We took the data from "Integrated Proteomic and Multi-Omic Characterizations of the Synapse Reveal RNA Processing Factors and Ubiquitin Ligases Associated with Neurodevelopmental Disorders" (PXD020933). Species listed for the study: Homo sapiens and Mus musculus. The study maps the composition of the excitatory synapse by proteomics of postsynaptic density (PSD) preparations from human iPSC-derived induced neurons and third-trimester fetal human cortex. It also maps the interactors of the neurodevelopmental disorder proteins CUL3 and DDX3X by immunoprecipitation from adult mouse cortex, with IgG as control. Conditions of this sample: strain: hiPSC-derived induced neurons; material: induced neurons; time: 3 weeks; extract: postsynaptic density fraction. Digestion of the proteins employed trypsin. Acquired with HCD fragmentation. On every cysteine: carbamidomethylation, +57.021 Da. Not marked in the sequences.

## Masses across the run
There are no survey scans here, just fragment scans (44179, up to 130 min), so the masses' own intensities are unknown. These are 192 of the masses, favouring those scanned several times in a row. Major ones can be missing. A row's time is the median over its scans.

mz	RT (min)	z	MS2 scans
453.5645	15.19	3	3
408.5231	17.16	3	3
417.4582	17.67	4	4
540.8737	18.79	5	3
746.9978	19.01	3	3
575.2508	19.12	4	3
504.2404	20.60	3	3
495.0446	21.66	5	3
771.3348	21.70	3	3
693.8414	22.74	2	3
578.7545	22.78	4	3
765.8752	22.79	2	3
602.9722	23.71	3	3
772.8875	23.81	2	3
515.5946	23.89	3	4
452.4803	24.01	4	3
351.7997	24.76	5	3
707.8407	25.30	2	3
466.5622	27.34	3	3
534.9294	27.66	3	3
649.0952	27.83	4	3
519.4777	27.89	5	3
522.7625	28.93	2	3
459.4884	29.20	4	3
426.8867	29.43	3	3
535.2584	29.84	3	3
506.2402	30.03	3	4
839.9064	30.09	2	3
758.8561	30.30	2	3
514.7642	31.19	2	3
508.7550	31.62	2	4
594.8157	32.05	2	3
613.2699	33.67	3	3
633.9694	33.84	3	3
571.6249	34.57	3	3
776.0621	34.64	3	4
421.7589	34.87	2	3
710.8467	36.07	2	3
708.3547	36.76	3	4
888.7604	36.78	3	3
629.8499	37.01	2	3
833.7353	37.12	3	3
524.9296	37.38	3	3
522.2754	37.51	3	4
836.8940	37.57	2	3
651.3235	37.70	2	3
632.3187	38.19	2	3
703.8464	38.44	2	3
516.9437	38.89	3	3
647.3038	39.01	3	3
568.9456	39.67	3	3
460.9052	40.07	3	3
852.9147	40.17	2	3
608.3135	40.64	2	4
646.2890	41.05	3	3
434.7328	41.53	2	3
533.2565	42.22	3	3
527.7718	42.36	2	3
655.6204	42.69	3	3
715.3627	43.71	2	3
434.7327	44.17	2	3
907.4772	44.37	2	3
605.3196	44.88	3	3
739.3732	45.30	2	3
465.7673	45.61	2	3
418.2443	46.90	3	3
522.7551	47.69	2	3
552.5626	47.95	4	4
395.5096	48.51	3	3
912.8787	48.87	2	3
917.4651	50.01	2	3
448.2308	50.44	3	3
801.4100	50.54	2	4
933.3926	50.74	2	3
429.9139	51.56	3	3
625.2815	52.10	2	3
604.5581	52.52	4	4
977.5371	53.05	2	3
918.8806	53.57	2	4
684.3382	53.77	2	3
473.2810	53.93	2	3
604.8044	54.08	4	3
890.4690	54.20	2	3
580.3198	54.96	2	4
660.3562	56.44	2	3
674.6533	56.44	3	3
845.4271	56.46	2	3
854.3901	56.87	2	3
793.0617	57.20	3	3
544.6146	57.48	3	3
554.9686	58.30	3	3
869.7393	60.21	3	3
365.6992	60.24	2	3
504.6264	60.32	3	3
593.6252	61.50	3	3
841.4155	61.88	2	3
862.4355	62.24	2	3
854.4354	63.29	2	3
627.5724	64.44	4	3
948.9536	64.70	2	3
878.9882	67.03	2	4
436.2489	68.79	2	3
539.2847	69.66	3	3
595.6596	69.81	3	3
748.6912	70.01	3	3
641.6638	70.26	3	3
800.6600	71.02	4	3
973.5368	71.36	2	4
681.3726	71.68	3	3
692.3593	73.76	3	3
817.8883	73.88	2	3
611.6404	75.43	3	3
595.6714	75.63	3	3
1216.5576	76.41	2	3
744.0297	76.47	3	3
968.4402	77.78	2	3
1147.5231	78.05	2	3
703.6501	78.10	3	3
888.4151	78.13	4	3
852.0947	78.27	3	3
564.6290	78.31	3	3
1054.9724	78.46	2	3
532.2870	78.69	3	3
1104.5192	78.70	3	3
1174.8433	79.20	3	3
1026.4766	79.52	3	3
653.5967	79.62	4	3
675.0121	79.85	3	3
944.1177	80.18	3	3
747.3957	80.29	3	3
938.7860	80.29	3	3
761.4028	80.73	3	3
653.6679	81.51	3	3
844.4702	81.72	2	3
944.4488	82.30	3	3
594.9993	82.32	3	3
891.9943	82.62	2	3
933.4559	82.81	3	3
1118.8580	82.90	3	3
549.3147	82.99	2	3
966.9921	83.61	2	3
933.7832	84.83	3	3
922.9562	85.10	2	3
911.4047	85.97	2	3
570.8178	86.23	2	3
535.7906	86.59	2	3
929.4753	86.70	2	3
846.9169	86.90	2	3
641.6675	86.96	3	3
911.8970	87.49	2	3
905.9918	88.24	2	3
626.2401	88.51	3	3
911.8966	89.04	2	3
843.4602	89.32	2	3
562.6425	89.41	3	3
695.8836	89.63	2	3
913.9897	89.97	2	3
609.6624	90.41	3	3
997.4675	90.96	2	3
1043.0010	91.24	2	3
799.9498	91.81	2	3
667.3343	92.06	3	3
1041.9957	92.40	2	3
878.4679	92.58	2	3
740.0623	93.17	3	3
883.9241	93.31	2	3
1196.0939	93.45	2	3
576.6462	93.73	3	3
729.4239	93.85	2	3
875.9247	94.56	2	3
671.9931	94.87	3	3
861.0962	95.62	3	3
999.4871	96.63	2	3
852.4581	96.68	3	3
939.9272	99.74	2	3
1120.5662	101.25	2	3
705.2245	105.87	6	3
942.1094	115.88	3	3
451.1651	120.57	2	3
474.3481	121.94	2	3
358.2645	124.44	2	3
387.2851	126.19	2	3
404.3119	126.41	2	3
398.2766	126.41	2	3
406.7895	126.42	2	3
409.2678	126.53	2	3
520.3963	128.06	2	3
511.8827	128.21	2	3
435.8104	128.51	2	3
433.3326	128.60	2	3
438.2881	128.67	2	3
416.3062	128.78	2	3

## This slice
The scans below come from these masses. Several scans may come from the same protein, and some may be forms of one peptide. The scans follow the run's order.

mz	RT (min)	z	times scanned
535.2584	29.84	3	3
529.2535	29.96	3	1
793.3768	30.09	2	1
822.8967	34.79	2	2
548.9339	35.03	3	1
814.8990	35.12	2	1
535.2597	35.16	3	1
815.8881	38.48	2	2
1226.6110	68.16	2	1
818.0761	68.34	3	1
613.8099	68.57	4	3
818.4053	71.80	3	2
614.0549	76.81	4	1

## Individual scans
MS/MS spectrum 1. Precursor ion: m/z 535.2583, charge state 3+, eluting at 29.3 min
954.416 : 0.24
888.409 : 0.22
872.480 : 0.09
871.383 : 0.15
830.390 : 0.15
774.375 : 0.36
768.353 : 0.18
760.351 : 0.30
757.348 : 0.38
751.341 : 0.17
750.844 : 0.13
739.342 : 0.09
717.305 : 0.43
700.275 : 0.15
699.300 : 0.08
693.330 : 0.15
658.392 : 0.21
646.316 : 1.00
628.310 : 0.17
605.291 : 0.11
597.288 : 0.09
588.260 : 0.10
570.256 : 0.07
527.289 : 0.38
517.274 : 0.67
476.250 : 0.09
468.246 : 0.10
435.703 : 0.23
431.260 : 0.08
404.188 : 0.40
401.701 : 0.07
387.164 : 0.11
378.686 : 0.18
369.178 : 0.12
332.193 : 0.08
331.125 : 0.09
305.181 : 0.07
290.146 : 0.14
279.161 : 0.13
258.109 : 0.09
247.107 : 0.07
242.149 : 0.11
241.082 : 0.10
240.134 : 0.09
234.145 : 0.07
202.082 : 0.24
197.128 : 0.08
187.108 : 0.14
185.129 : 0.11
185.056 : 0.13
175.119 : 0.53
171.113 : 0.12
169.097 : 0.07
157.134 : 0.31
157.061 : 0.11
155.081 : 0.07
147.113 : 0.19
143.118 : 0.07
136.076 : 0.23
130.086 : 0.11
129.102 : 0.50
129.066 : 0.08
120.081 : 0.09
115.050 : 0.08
Sequence: SNEKQ[Deamidated]ELQELNDR - 98%
Protein: Peripherin (PRPH, P41219)
Assignments: 646.32 -> y5; 517.27 -> y4; 175.12 -> y1; 717.31 -> b6; 404.19 -> y3; 757.35 -> y6-NH3; 774.38 -> y6; 202.08 -> b2; 378.69 -> y6-H2O²⁺; 628.31 -> y5-H2O; 700.28 -> b6-NH3; 830.39 -> b7; 693.33 -> y11-NH3²⁺; 290.15 -> y2; 185.06 -> b2-NH3; 387.16 -> y3-NH3; 242.15 -> internal-LQ; 588.26 -> b5; 331.13 -> b3; 258.11 -> internal-QE; 699.30 -> b6-H2O; 570.26 -> b5-H2O

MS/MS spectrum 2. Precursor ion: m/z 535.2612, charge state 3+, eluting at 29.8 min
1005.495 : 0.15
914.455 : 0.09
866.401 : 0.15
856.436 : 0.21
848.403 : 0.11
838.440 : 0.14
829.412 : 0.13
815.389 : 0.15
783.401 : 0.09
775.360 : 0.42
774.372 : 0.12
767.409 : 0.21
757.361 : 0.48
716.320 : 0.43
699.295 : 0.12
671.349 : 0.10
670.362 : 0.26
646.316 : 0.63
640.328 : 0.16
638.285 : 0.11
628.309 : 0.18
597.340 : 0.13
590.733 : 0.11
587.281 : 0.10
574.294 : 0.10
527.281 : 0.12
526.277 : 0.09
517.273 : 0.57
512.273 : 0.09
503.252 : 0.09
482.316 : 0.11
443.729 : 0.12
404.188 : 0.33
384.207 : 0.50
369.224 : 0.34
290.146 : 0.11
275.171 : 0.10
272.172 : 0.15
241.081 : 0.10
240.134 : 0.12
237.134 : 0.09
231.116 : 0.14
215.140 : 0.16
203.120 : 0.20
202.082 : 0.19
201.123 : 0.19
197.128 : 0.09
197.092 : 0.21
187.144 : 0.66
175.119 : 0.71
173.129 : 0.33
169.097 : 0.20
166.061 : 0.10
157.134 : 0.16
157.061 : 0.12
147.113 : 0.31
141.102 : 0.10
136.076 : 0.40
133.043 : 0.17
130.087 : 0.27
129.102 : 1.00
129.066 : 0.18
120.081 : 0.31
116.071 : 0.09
Sequence: SNEKQELQELNDR at M+1 - 80%; alternatively SNEKQELQ[Deamidated]ELNDR - 10%
Protein: Peripherin (PRPH, P41219)
Assignments under the best match: 175.12 -> y1; 646.32 -> y5; 517.27 -> y4; 716.32 -> b6; 404.19 -> y3; 202.08 -> b2; 628.31 -> y5-H2O; 829.41 -> b7; 774.37 -> y6; 699.30 -> b6-NH3; 290.15 -> y2; 587.28 -> b5

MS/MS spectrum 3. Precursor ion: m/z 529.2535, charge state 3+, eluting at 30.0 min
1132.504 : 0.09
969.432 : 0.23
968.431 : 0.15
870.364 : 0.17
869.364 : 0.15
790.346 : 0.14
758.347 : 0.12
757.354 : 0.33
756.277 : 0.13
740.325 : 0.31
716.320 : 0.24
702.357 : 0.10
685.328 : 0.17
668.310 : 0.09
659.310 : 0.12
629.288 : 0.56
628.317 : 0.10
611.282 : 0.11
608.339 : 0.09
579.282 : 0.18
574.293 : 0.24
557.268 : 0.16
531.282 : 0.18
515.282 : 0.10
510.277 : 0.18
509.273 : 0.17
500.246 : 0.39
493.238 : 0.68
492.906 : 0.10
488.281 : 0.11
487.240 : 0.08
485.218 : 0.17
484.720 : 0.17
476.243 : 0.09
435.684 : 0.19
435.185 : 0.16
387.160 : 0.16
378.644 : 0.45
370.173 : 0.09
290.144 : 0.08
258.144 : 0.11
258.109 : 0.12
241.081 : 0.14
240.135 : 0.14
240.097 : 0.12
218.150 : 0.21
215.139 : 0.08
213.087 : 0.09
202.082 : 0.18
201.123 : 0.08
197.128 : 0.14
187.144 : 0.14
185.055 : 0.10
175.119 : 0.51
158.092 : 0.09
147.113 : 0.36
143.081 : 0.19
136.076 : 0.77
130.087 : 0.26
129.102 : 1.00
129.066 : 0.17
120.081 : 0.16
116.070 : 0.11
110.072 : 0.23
Against scan 1, the neutral mass is about 18.01 Da lighter. Recurring here: that scan's b2, y1 and y2.
Sequence: SNEKQELQELN[Ammonia-loss]DR - 75%
Protein: Peripherin (PRPH, P41219), if the peptide is right
Assignments: 629.29 -> y5; 175.12 -> y1; 500.25 -> y4; 757.35 -> y6; 740.33 -> y6-NH3; 716.32 -> b6; 202.08 -> b2; 387.16 -> y3; 611.28 -> y5-H2O; 628.32 -> y10²⁺; 185.06 -> b2-NH3; 158.09 -> y1-NH3; 370.17 -> y6-H2O²⁺; 290.14 -> y2

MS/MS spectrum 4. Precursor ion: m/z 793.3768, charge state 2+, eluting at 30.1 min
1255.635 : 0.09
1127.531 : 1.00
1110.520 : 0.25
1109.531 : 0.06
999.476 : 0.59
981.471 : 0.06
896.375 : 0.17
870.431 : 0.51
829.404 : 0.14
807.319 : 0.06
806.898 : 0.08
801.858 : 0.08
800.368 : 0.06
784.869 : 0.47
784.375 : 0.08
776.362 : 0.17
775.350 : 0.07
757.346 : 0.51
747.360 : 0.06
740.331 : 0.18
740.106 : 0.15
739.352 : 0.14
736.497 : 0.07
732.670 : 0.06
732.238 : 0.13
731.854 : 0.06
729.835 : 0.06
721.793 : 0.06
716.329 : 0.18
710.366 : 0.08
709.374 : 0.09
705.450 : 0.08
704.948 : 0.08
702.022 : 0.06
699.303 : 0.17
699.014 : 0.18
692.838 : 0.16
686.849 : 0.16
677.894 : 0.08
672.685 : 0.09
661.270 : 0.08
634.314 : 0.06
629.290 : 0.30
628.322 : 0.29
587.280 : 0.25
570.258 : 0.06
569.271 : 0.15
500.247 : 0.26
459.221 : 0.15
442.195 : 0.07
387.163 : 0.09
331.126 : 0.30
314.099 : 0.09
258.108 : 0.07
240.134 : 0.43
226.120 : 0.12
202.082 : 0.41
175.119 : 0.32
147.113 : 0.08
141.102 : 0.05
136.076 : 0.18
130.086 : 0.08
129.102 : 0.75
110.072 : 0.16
Against scan 1, the neutral mass is about 18.01 Da lighter. The peaks in common include that scan's b2, b3 and y1.
Sequence: SNEKQELQELN[Ammonia-loss]DR - 70%
Protein: Peripherin (PRPH, P41219), if the peptide is right
Assignments: 1127.53 -> y9; 999.48 -> y8; 870.43 -> y7; 757.35 -> y6; 784.87 -> parent-NH3²⁺; 202.08 -> b2; 175.12 -> y1; 331.13 -> b3; 629.29 -> y5; 628.32 -> y10²⁺; 500.25 -> y4; 587.28 -> b5; 716.33 -> b6; 692.84 -> y11²⁺; 459.22 -> b4; 569.27 -> b5-H2O; 829.40 -> b7; 314.10 -> b3-NH3; 1255.64 -> y10; 387.16 -> y3; 784.38 -> parent-H2O²⁺; 442.20 -> b4-NH3; 258.11 -> internal-QE; 1109.53 -> y9-H2O; 570.26 -> b5-NH3; 981.47 -> y8-H2O

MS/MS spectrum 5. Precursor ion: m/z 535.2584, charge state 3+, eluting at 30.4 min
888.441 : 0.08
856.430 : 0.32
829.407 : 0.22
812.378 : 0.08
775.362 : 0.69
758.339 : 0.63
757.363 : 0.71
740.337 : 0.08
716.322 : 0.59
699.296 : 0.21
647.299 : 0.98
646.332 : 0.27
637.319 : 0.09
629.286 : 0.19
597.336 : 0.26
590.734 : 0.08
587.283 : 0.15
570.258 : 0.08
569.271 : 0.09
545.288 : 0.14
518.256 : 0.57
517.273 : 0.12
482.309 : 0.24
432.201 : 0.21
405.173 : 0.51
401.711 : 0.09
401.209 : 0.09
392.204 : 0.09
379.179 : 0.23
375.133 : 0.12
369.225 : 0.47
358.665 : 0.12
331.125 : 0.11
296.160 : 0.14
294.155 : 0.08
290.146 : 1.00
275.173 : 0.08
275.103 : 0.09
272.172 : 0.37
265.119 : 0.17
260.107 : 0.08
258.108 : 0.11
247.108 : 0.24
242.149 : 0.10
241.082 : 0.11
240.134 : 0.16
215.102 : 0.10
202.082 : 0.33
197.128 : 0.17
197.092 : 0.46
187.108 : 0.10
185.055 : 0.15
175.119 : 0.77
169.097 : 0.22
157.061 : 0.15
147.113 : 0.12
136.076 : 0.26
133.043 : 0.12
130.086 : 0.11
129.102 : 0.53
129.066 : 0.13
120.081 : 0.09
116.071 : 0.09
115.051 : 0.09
The same precursor as scan 1. A modification may sit on another residue here, which would move the fragments between the two sites. The peaks in common include scan 1's b2, b3, y1 and y2.
Sequence: SNEKQELQELN[Deamidated]DR - 99%
Protein: Peripherin (PRPH, P41219)
Assignments: 290.15 -> y2; 647.30 -> y5; 175.12 -> y1; 775.36 -> y6; 758.34 -> y6-NH3; 716.32 -> b6; 518.26 -> y4; 405.17 -> y3; 202.08 -> b2; 379.18 -> y6-H2O²⁺; 829.41 -> b7; 699.30 -> b6-NH3; 629.29 -> y5-H2O; 185.06 -> b2-NH3; 587.28 -> b5; 358.67 -> b6²⁺; 258.11 -> internal-QE; 331.13 -> b3; 242.15 -> internal-LQ; 637.32 -> y10²⁺; 569.27 -> b5-H2O; 888.44 -> y7; 570.26 -> b5-NH3; 812.38 -> b7-NH3

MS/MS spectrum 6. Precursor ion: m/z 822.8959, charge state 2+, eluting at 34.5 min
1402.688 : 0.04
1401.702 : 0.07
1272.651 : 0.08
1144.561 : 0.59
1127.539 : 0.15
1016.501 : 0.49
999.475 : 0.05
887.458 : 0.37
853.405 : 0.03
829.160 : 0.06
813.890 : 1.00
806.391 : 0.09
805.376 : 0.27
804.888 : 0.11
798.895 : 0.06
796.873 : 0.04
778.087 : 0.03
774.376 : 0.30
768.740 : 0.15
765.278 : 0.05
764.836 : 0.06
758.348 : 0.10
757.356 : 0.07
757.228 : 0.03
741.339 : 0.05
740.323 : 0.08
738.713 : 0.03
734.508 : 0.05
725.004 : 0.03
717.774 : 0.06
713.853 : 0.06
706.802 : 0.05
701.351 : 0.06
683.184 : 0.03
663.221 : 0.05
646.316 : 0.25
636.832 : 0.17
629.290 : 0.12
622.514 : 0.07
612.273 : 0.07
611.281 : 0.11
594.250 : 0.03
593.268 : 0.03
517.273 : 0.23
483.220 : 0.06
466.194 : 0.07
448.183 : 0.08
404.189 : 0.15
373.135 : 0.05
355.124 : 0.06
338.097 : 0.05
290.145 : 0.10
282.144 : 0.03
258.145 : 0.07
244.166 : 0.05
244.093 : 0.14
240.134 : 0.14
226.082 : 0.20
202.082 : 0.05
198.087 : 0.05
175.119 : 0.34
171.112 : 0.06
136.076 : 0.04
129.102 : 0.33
Compared with scan 1, this peptide measures about 41.02 Da heavier. Recurring here: scan 1's y1, y2, y3, y4, y5 and y6. Shifted by that mass: that scan's b5 to 629.29.
Sequence: [Acetyl]-SNEKQELQELNDR - 90%
Protein: Peripherin (PRPH, P41219)
Assignments: 813.89 -> parent-H2O²⁺; 1144.56 -> y9; 1016.50 -> y8; 887.46 -> y7; 175.12 -> y1; 774.38 -> y6; 646.32 -> y5; 517.27 -> y4; 226.08 -> b2-H2O; 636.83 -> y10²⁺; 1127.54 -> y9-NH3; 404.19 -> y3; 240.13 -> internal-EK-H2O; 244.09 -> b2; 629.29 -> b5; 611.28 -> b5-H2O; 290.15 -> y2; 740.32 -> b6-H2O; 1272.65 -> y10; 1401.70 -> y11; 258.15 -> internal-EK; 483.22 -> b4-H2O; 701.35 -> y11²⁺; 355.12 -> b3-H2O; 999.48 -> b8; 373.14 -> b3; 853.41 -> b7-H2O

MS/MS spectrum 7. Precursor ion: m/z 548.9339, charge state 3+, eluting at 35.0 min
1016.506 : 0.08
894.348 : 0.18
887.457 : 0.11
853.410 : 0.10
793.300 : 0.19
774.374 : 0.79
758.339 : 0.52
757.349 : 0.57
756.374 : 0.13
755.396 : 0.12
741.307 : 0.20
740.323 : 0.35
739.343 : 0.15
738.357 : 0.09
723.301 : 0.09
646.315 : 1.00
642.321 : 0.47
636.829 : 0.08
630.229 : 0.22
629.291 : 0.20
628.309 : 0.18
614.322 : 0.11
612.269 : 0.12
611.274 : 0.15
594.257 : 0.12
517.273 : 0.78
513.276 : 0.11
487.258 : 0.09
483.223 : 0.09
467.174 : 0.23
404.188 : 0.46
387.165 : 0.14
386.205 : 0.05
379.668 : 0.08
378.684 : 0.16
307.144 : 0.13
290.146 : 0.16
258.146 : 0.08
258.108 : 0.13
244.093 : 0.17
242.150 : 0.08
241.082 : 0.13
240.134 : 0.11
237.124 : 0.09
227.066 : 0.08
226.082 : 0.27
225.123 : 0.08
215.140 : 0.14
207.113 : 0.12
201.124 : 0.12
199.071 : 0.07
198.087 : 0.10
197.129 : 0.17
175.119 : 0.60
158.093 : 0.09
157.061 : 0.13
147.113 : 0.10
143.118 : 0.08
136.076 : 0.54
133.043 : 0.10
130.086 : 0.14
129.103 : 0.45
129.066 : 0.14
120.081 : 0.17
The same neutral mass as scan 6, in a different charge state. The peaks in common include that scan's y2, y3, y4, y5, y6, y7, y8 and y10²⁺.
Sequence: [Acetyl]-SNEKQELQELNDR - 90%
Protein: Peripherin (PRPH, P41219)
Assignments: 646.32 -> y5; 774.37 -> y6; 517.27 -> y4; 175.12 -> y1; 757.35 -> y6-NH3; 758.34 -> b6; 404.19 -> y3; 740.32 -> b6-H2O; 226.08 -> b2-H2O; 629.29 -> b5; 741.31 -> b6-NH3; 628.31 -> y5-H2O; 244.09 -> b2; 290.15 -> y2; 378.68 -> y6-H2O²⁺; 611.27 -> b5-H2O; 387.17 -> y3-NH3; 258.11 -> internal-QE; 240.13 -> internal-EK-H2O; 887.46 -> y7; 853.41 -> b7-H2O; 483.22 -> b4-H2O; 158.09 -> y1-NH3; 227.07 -> b2-NH3; 379.67 -> b6²⁺; 1016.51 -> y8; 258.15 -> internal-EK; 636.83 -> y10²⁺; 242.15 -> internal-LQ; 386.21 -> internal-EKQ

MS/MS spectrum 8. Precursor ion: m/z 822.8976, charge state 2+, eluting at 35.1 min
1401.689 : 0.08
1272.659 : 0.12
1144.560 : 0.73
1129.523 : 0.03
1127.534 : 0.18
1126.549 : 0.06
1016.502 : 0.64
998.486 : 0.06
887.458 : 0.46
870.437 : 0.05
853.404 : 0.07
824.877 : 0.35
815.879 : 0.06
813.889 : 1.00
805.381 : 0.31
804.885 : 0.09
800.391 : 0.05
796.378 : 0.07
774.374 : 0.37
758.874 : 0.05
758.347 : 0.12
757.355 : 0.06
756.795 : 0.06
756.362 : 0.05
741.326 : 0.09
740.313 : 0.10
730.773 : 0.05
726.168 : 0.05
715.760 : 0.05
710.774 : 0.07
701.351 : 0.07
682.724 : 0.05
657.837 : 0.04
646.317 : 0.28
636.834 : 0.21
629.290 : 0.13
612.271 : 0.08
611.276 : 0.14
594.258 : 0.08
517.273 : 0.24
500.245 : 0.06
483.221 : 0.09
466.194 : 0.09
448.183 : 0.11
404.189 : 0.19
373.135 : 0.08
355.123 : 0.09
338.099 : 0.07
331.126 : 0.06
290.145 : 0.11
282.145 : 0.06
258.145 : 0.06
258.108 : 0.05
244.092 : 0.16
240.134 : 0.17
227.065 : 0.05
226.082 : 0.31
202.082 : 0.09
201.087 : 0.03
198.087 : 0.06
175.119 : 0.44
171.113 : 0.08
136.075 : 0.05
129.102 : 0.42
Same neutral mass as scan 7, in a different charge state and at about the same time. Recurring here: scan 7's y2, y3, y4, y5, y6, y7, y8 and y10²⁺.
Sequence: [Acetyl]-SNEKQELQELNDR - 90%
Protein: Peripherin (PRPH, P41219)
Assignments: 813.89 -> parent-H2O²⁺; 1144.56 -> y9; 1016.50 -> y8; 887.46 -> y7; 175.12 -> y1; 774.37 -> y6; 226.08 -> b2-H2O; 646.32 -> y5; 517.27 -> y4; 636.83 -> y10²⁺; 404.19 -> y3; 1127.53 -> y9-NH3; 240.13 -> internal-EK-H2O; 244.09 -> b2; 611.28 -> b5-H2O; 629.29 -> b5; 1272.66 -> y10; 290.15 -> y2; 355.12 -> b3-H2O; 483.22 -> b4-H2O; 1401.69 -> y11; 373.14 -> b3; 701.35 -> y11²⁺; 853.40 -> b7-H2O; 757.36 -> y6-NH3; 998.49 -> y8-H2O; 500.25 -> b8²⁺; 1126.55 -> y9-H2O; 258.15 -> internal-EK; 756.36 -> y6-H2O; 227.07 -> b2-NH3; 258.11 -> internal-QE; 870.44 -> y7-NH3

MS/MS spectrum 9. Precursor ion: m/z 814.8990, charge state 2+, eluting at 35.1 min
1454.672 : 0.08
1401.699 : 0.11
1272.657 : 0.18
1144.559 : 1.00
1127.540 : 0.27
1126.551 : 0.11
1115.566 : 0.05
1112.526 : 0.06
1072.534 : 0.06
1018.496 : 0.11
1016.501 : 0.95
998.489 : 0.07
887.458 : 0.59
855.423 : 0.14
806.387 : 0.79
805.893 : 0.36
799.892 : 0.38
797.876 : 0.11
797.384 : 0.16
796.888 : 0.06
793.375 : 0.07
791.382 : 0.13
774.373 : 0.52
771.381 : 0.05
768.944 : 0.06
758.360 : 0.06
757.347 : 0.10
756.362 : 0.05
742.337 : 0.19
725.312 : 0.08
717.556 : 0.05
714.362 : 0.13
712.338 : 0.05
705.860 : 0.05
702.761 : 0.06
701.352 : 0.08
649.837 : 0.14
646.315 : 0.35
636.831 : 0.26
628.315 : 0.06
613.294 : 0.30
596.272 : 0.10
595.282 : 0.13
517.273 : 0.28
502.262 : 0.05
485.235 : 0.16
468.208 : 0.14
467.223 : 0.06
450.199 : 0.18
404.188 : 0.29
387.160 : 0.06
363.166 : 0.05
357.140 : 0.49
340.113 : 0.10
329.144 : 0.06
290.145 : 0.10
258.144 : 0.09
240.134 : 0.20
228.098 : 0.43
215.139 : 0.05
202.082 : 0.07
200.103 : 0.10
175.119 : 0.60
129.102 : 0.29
Relative to scan 6, this peptide measures about 15.99 Da lighter. Shared peaks include scan 6's y6, y7, y8, y9, y10, y10²⁺, y11 and y11²⁺. Shifted by that mass: scan 6's b2 to 228.10, b3 to 357.14, b5 to 613.29.
Sequence: [Delta:H(2)C(2)]-SNEKQELQELNDR - 85%
Protein: Peripherin (PRPH, P41219)
Assignments: 1144.56 -> y9; 1016.50 -> y8; 806.39 -> parent-NH3²⁺; 175.12 -> y1; 887.46 -> y7; 774.37 -> y6; 357.14 -> b3; 228.10 -> b2; 805.89 -> parent-H2O²⁺; 646.32 -> y5; 613.29 -> b5; 404.19 -> y3; 517.27 -> y4; 1127.54 -> y9-NH3; 636.83 -> y10²⁺; 240.13 -> internal-EK-H2O; 742.34 -> b6; 1272.66 -> y10; 485.24 -> b4; 468.21 -> b4-NH3; 855.42 -> b7; 595.28 -> b5-H2O; 1126.55 -> y9-H2O; 1401.70 -> y11; 290.15 -> y2; 340.11 -> b3-NH3; 596.27 -> b5-NH3; 757.35 -> y6-NH3; 200.10 -> a2; 258.14 -> internal-EK; 701.35 -> y11²⁺; 725.31 -> b6-NH3; 1454.67 -> b12; 998.49 -> y8-H2O; 467.22 -> b4-H2O; 387.16 -> y3-NH3; 329.14 -> a3; 1112.53 -> b9; 756.36 -> y6-H2O

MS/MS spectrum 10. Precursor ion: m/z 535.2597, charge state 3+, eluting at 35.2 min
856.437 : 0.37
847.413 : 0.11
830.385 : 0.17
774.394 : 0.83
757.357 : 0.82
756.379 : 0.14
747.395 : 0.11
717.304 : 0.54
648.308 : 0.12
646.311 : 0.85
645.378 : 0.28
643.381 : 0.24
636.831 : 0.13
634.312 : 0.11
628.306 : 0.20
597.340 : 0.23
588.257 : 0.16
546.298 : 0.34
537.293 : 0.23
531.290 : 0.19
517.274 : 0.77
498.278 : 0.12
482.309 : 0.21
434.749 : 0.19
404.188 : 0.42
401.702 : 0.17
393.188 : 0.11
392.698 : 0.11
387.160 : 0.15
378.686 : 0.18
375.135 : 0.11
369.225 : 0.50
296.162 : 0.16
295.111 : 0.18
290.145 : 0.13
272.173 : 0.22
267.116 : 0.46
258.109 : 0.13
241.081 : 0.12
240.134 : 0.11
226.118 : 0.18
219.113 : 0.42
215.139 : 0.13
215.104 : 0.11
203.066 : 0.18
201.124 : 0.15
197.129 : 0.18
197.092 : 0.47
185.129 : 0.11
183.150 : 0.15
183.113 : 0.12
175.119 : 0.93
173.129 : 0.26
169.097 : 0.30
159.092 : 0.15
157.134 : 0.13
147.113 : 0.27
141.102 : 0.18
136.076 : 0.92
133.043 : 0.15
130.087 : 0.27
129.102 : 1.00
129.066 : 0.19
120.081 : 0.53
The same precursor as scan 1, but 6 min later. A modification may sit on another residue here, which would move the fragments between the two sites. Recurring here: that scan's b5, b6, b7, y1, y2, y3, y4 and y5.
Sequence: SN[Deamidated]EKQELQELNDR - 98%
Protein: Peripherin (PRPH, P41219)
Assignments: 175.12 -> y1; 646.31 -> y5; 757.36 -> y6-NH3; 517.27 -> y4; 717.30 -> b6; 404.19 -> y3; 628.31 -> y5-H2O; 203.07 -> b2; 378.69 -> y6-H2O²⁺; 830.39 -> b7; 588.26 -> b5; 387.16 -> y3-NH3; 636.83 -> y10²⁺; 290.15 -> y2

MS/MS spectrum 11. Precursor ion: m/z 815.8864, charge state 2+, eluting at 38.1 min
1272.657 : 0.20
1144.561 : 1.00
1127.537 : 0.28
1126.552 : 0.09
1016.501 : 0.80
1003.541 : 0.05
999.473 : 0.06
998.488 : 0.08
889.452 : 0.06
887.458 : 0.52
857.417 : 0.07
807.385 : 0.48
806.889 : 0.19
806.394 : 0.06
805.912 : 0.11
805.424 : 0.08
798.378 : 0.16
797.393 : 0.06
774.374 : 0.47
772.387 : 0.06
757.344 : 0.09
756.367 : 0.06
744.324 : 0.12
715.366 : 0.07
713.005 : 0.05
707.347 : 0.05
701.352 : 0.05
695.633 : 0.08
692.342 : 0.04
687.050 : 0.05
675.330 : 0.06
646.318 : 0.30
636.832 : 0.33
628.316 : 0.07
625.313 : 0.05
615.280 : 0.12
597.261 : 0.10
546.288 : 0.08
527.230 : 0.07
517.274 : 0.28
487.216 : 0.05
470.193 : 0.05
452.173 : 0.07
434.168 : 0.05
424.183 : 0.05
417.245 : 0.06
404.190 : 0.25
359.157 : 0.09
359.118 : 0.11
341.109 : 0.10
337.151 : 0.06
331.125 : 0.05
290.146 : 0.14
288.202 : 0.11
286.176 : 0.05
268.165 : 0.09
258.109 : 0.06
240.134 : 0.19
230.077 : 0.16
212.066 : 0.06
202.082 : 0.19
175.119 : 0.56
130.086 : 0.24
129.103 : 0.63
Compared with scan 9, this peptide measures about 1.97 Da heavier. Shared peaks include that scan's y5, y6, y7, y8, y9, y10, y10²⁺ and y11²⁺. Shifted by that mass: scan 9's b2 to 230.08, b3 to 359.12, b4 to 487.22, b5 to 615.28, b6 to 744.32.
Sequence: [Formyl]-SNEKQELQELNDR - 85%
Protein: Peripherin (PRPH, P41219)
Assignments: 1144.56 -> y9; 1016.50 -> y8; 175.12 -> y1; 887.46 -> y7; 774.37 -> y6; 636.83 -> y10²⁺; 646.32 -> y5; 517.27 -> y4; 1127.54 -> y9-NH3; 404.19 -> y3; 1272.66 -> y10; 806.89 -> parent-H2O²⁺; 202.08 -> a2; 230.08 -> b2; 290.15 -> y2; 744.32 -> b6; 615.28 -> b5; 359.12 -> b3; 597.26 -> b5-H2O; 341.11 -> b3-H2O; 757.34 -> y6-NH3; 1126.55 -> y9-H2O; 998.49 -> y8-H2O; 756.37 -> y6-H2O; 212.07 -> b2-H2O; 999.47 -> y8-NH3; 258.11 -> internal-QE; 470.19 -> b4-NH3; 701.35 -> y11²⁺; 487.22 -> b4; 331.13 -> a3; 692.34 -> y11-H2O²⁺

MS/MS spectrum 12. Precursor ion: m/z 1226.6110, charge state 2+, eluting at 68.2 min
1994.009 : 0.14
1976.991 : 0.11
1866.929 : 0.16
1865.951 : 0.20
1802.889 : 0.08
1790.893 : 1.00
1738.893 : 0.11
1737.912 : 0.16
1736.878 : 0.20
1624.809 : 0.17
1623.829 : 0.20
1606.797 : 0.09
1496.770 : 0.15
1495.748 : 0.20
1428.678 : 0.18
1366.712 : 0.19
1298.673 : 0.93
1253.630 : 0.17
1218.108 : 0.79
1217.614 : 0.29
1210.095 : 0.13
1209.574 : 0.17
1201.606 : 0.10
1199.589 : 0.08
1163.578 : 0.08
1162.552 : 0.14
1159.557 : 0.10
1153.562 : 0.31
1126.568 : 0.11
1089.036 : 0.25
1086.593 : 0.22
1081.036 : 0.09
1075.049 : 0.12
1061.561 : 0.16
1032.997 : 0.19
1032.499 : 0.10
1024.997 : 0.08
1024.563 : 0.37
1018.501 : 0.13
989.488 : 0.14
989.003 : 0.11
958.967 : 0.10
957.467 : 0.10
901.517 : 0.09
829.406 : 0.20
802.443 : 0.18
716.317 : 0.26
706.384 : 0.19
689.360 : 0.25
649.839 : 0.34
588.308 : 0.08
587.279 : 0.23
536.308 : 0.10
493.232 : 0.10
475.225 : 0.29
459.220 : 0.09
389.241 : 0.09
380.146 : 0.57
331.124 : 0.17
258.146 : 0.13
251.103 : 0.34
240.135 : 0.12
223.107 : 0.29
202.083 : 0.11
Against scan 5, the neutral mass is about 848.45 Da heavier. The peaks in common include that scan's b2, b3, b5, b6 and b7. Shifted by that mass: scan 5's y3 to 1253.63 (y10 here), y4 to 1366.71 (y11 here), y5 to 1495.75 (y12 here), y6 to 1623.83 (y13 here), y7 to 1736.88 (y14 here).
Sequence: SNEKQELQELNDRFANFIEK - 99%
Protein: Peripherin (PRPH, P41219)
Assignments: 1218.11 -> parent-NH3²⁺; 1024.56 -> y8; 1153.56 -> b19²⁺; 1217.61 -> parent-H2O²⁺; 716.32 -> b6; 1089.04 -> b18²⁺; 587.28 -> b5; 1623.83 -> y13; 1865.95 -> y15; 829.41 -> b7; 1736.88 -> y14; 1495.75 -> y12; 1366.71 -> y11; 1033.00 -> b17²⁺ isotope; 1428.68 -> b12; 1253.63 -> y10; 331.12 -> b3; 1061.56 -> y17²⁺; 1994.01 -> y16; 258.15 -> y2-H2O; 989.00 -> y16-NH3²⁺; 202.08 -> b2; 1976.99 -> y16-NH3; 958.97 -> b16²⁺; 536.31 -> y4; 1032.50 -> b17²⁺; 957.47 -> b8; 389.24 -> y3; 1606.80 -> y13-NH3; 459.22 -> b4; 1199.59 -> b10; 1802.89 -> b15

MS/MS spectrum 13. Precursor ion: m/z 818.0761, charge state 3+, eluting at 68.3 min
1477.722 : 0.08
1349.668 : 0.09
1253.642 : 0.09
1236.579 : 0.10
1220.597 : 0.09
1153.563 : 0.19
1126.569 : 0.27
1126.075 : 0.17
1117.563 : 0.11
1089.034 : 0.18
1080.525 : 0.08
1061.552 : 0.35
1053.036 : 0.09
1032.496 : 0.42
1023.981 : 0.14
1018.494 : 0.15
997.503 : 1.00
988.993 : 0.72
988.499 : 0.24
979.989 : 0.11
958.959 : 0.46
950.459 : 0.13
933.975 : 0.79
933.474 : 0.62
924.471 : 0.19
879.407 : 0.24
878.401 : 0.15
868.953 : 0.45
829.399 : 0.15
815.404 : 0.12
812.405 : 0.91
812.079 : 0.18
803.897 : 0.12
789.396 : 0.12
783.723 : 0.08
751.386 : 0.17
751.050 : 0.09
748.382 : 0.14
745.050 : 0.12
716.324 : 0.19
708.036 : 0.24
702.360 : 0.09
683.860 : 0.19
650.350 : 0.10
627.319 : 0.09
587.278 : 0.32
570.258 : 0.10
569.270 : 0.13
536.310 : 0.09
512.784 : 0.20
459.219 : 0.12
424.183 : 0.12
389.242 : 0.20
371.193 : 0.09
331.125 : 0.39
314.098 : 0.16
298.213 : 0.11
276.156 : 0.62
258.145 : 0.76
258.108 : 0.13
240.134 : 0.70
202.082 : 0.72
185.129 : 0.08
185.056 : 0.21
The same neutral mass as scan 12, at another charge and at about the same time. The peaks in common include scan 12's b16²⁺, b17²⁺, b18²⁺, b19²⁺, y3, y4, y10 and y17²⁺.
Sequence: SNEKQELQELNDRFANFIEK - 99%
Protein: Peripherin (PRPH, P41219)
Assignments: 997.50 -> y16²⁺; 812.41 -> y13²⁺; 933.98 -> y15²⁺ isotope; 258.15 -> y2-H2O; 202.08 -> b2; 988.99 -> y16-NH3²⁺; 933.47 -> y15²⁺; 276.16 -> y2; 958.96 -> b16²⁺; 868.95 -> y14²⁺; 1032.50 -> b17²⁺; 331.13 -> b3; 1061.55 -> y17²⁺; 587.28 -> b5; 1126.57 -> y18²⁺ isotope; 708.04 -> y17³⁺; 988.50 -> y16-H2O²⁺; 185.06 -> b2-NH3; 389.24 -> y3; 512.78 -> y8²⁺; 924.47 -> y15-H2O²⁺; 683.86 -> y11²⁺; 1153.56 -> b19²⁺; 716.32 -> b6; 812.08 -> parent-H2O³⁺; 1089.03 -> b18²⁺; 1126.08 -> y18²⁺; 751.39 -> y18³⁺ isotope; 314.10 -> b3-NH3; 829.40 -> b7; 748.38 -> y12²⁺; 1023.98 -> b17-NH3²⁺; 258.11 -> internal-QE; 569.27 -> b5-H2O; 459.22 -> b4; 803.90 -> y13-NH3²⁺; 1117.56 -> y18-NH3²⁺; 570.26 -> b5-NH3; 650.35 -> y5; 627.32 -> y10²⁺; 1053.04 -> y17-NH3²⁺; 1253.64 -> y10; 371.19 -> internal-QEL; 751.05 -> y18³⁺; 536.31 -> y4; 1080.53 -> b18-NH3²⁺

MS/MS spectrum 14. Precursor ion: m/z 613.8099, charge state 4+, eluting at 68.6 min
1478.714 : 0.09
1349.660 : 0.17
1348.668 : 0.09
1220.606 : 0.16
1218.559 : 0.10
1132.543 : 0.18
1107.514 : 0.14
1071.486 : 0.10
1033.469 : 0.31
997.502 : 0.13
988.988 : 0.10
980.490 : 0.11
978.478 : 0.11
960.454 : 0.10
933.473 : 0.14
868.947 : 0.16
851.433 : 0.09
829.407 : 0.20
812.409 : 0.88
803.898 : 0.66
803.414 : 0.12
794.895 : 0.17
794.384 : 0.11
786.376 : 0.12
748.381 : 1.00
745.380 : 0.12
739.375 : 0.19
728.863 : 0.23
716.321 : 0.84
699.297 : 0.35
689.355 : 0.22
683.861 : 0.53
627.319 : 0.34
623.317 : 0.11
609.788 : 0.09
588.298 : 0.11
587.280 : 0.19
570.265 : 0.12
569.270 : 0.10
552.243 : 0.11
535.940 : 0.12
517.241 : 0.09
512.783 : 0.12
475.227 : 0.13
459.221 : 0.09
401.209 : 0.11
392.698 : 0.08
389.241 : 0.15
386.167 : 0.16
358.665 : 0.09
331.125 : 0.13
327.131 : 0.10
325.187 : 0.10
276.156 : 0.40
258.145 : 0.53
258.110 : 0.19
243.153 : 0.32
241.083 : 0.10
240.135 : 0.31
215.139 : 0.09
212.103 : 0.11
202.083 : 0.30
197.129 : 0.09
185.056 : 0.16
The same neutral mass as scan 12, at another charge and at about the same time. The peaks in common include scan 12's b2, b3, b4, b5, b6, b7 and y3.
Sequence: SNEKQELQELNDRFANFIEK - 99%
Protein: Peripherin (PRPH, P41219)
Assignments: 748.38 -> y12²⁺; 812.41 -> y13²⁺; 716.32 -> b6; 803.90 -> y13-NH3²⁺; 683.86 -> y11²⁺; 258.15 -> y2-H2O; 276.16 -> y2; 699.30 -> b6-NH3; 627.32 -> y10²⁺; 202.08 -> b2; 829.41 -> b7; 739.38 -> y12-H2O²⁺; 258.11 -> internal-QE; 587.28 -> b5; 868.95 -> y14²⁺; 185.06 -> b2-NH3; 389.24 -> y3; 933.47 -> y15²⁺; 331.13 -> b3; 997.50 -> y16²⁺; 803.41 -> y13-H2O²⁺; 512.78 -> y8²⁺; 569.27 -> b5-H2O; 988.99 -> y16-NH3²⁺; 851.43 -> y7-NH3; 358.67 -> b6²⁺; 459.22 -> b4

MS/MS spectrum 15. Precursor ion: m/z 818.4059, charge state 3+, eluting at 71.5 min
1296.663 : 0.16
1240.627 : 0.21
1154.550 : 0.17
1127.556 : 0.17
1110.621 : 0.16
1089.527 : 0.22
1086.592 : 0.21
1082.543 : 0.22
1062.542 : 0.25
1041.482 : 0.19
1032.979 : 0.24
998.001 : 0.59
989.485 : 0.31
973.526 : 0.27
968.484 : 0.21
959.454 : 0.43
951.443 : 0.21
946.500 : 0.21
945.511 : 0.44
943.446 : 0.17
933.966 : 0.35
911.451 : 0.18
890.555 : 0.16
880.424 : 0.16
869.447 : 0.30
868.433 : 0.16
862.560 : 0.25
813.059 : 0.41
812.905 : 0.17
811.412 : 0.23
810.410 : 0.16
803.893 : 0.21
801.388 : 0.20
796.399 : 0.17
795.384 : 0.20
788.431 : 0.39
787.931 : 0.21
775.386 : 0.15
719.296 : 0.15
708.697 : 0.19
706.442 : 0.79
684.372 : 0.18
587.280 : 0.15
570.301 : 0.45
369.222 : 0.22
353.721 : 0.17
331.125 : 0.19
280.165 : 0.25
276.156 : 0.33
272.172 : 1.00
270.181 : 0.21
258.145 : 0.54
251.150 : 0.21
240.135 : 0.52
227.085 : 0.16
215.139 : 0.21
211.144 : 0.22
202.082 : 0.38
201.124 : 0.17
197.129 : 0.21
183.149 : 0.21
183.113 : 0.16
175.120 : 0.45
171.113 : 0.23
Against scan 14, the neutral mass is about 0.99 Da heavier. Shared peaks include scan 14's b2, b3, b5 and y2. Shifted by that mass, divided by the ion's charge: that scan's y13²⁺ to 812.91, y14²⁺ to 869.45, y15²⁺ to 933.97, y16²⁺ to 998.00.
Sequence: SNEKQELQELN[Deamidated]DRFANFIEK - 80%; alternatively SNEKQELQ[Deamidated]ELNDRFANFIEK - 10%
Protein: Peripherin (PRPH, P41219)
Assignments under the best match: 998.00 -> y16²⁺; 258.15 -> y2-H2O; 570.30 -> y9²⁺; 959.45 -> b16²⁺; 202.08 -> b2; 933.97 -> y15²⁺; 276.16 -> y2; 989.49 -> y16-NH3²⁺; 869.45 -> y14²⁺; 1032.98 -> b17²⁺; 1089.53 -> b18²⁺; 803.89 -> y13-H2O²⁺; 331.13 -> b3; 812.91 -> y13²⁺; 587.28 -> b5

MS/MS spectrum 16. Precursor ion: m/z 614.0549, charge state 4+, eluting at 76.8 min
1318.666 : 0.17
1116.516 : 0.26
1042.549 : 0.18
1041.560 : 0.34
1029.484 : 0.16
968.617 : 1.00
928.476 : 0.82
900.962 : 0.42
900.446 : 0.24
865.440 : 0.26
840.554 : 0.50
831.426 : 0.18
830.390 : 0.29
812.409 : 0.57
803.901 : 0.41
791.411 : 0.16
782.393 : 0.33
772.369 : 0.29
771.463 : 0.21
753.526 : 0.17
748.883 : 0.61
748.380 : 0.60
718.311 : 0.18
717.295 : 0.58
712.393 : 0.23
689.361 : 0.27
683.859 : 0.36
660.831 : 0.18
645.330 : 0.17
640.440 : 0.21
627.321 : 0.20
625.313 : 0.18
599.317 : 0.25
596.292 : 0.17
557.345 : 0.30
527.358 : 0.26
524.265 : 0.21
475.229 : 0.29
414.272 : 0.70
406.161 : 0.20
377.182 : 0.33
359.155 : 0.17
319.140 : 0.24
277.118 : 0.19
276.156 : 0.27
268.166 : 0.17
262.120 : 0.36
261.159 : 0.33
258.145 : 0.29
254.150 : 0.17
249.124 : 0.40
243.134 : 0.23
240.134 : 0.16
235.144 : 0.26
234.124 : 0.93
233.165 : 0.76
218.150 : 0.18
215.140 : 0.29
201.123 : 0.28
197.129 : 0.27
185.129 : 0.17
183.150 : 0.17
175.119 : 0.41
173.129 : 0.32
Against scan 14, this peptide measures about 0.98 Da heavier. Recurring here: scan 14's y2, y10²⁺, y11²⁺, y12²⁺ and y13²⁺. Shifted by that mass, divided by the ion's charge: scan 14's b6²⁺ to 359.16, b7 to 830.39.
Sequence: SN[Deamidated]EKQELQELNDRFANFIEK - 75%; alternatively SNEKQ[Deamidated]ELQELNDRFANFIEK - 10%
Protein: Peripherin (PRPH, P41219)
Assignments under the best match: 748.88 -> y12²⁺ isotope; 748.38 -> y12²⁺; 812.41 -> y13²⁺; 803.90 -> y13-NH3²⁺; 683.86 -> y11²⁺; 830.39 -> b7; 258.15 -> y2-H2O; 276.16 -> y2; 627.32 -> y10²⁺; 359.16 -> b6²⁺

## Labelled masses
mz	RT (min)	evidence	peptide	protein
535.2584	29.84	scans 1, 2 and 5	SNEKQELQELN[Deamidated]DR	PRPH
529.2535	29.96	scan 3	SNEKQELQELN[Ammonia-loss]DR (uncertain)	PRPH, if the peptide is right
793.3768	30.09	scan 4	SNEKQELQELN[Ammonia-loss]DR (uncertain)	PRPH, if the peptide is right
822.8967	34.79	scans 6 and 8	[Acetyl]-SNEKQELQELNDR	PRPH
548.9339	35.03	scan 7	[Acetyl]-SNEKQELQELNDR	PRPH
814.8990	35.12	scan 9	[Delta:H(2)C(2)]-SNEKQELQELNDR	PRPH
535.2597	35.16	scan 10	SN[Deamidated]EKQELQELNDR	PRPH
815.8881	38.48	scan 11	[Formyl]-SNEKQELQELNDR	PRPH
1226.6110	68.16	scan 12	SNEKQELQELNDRFANFIEK	PRPH
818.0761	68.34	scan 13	SNEKQELQELNDRFANFIEK	PRPH
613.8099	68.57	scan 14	SNEKQELQELNDRFANFIEK	PRPH
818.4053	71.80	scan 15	SNEKQELQELN[Deamidated]DRFANFIEK (site uncertain)	PRPH
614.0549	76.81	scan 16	SN[Deamidated]EKQELQELNDRFANFIEK (site uncertain)	PRPH

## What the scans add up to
- Scans 1, 2, 5, 6, 7, 8, 9, 10, 11, 12, 13, 14, 15 and 16: 2 peptides of Peripherin (PRPH, P41219). These scans cover residues 95-114 of its 470 residues. Scans 3 and 4 may belong here too.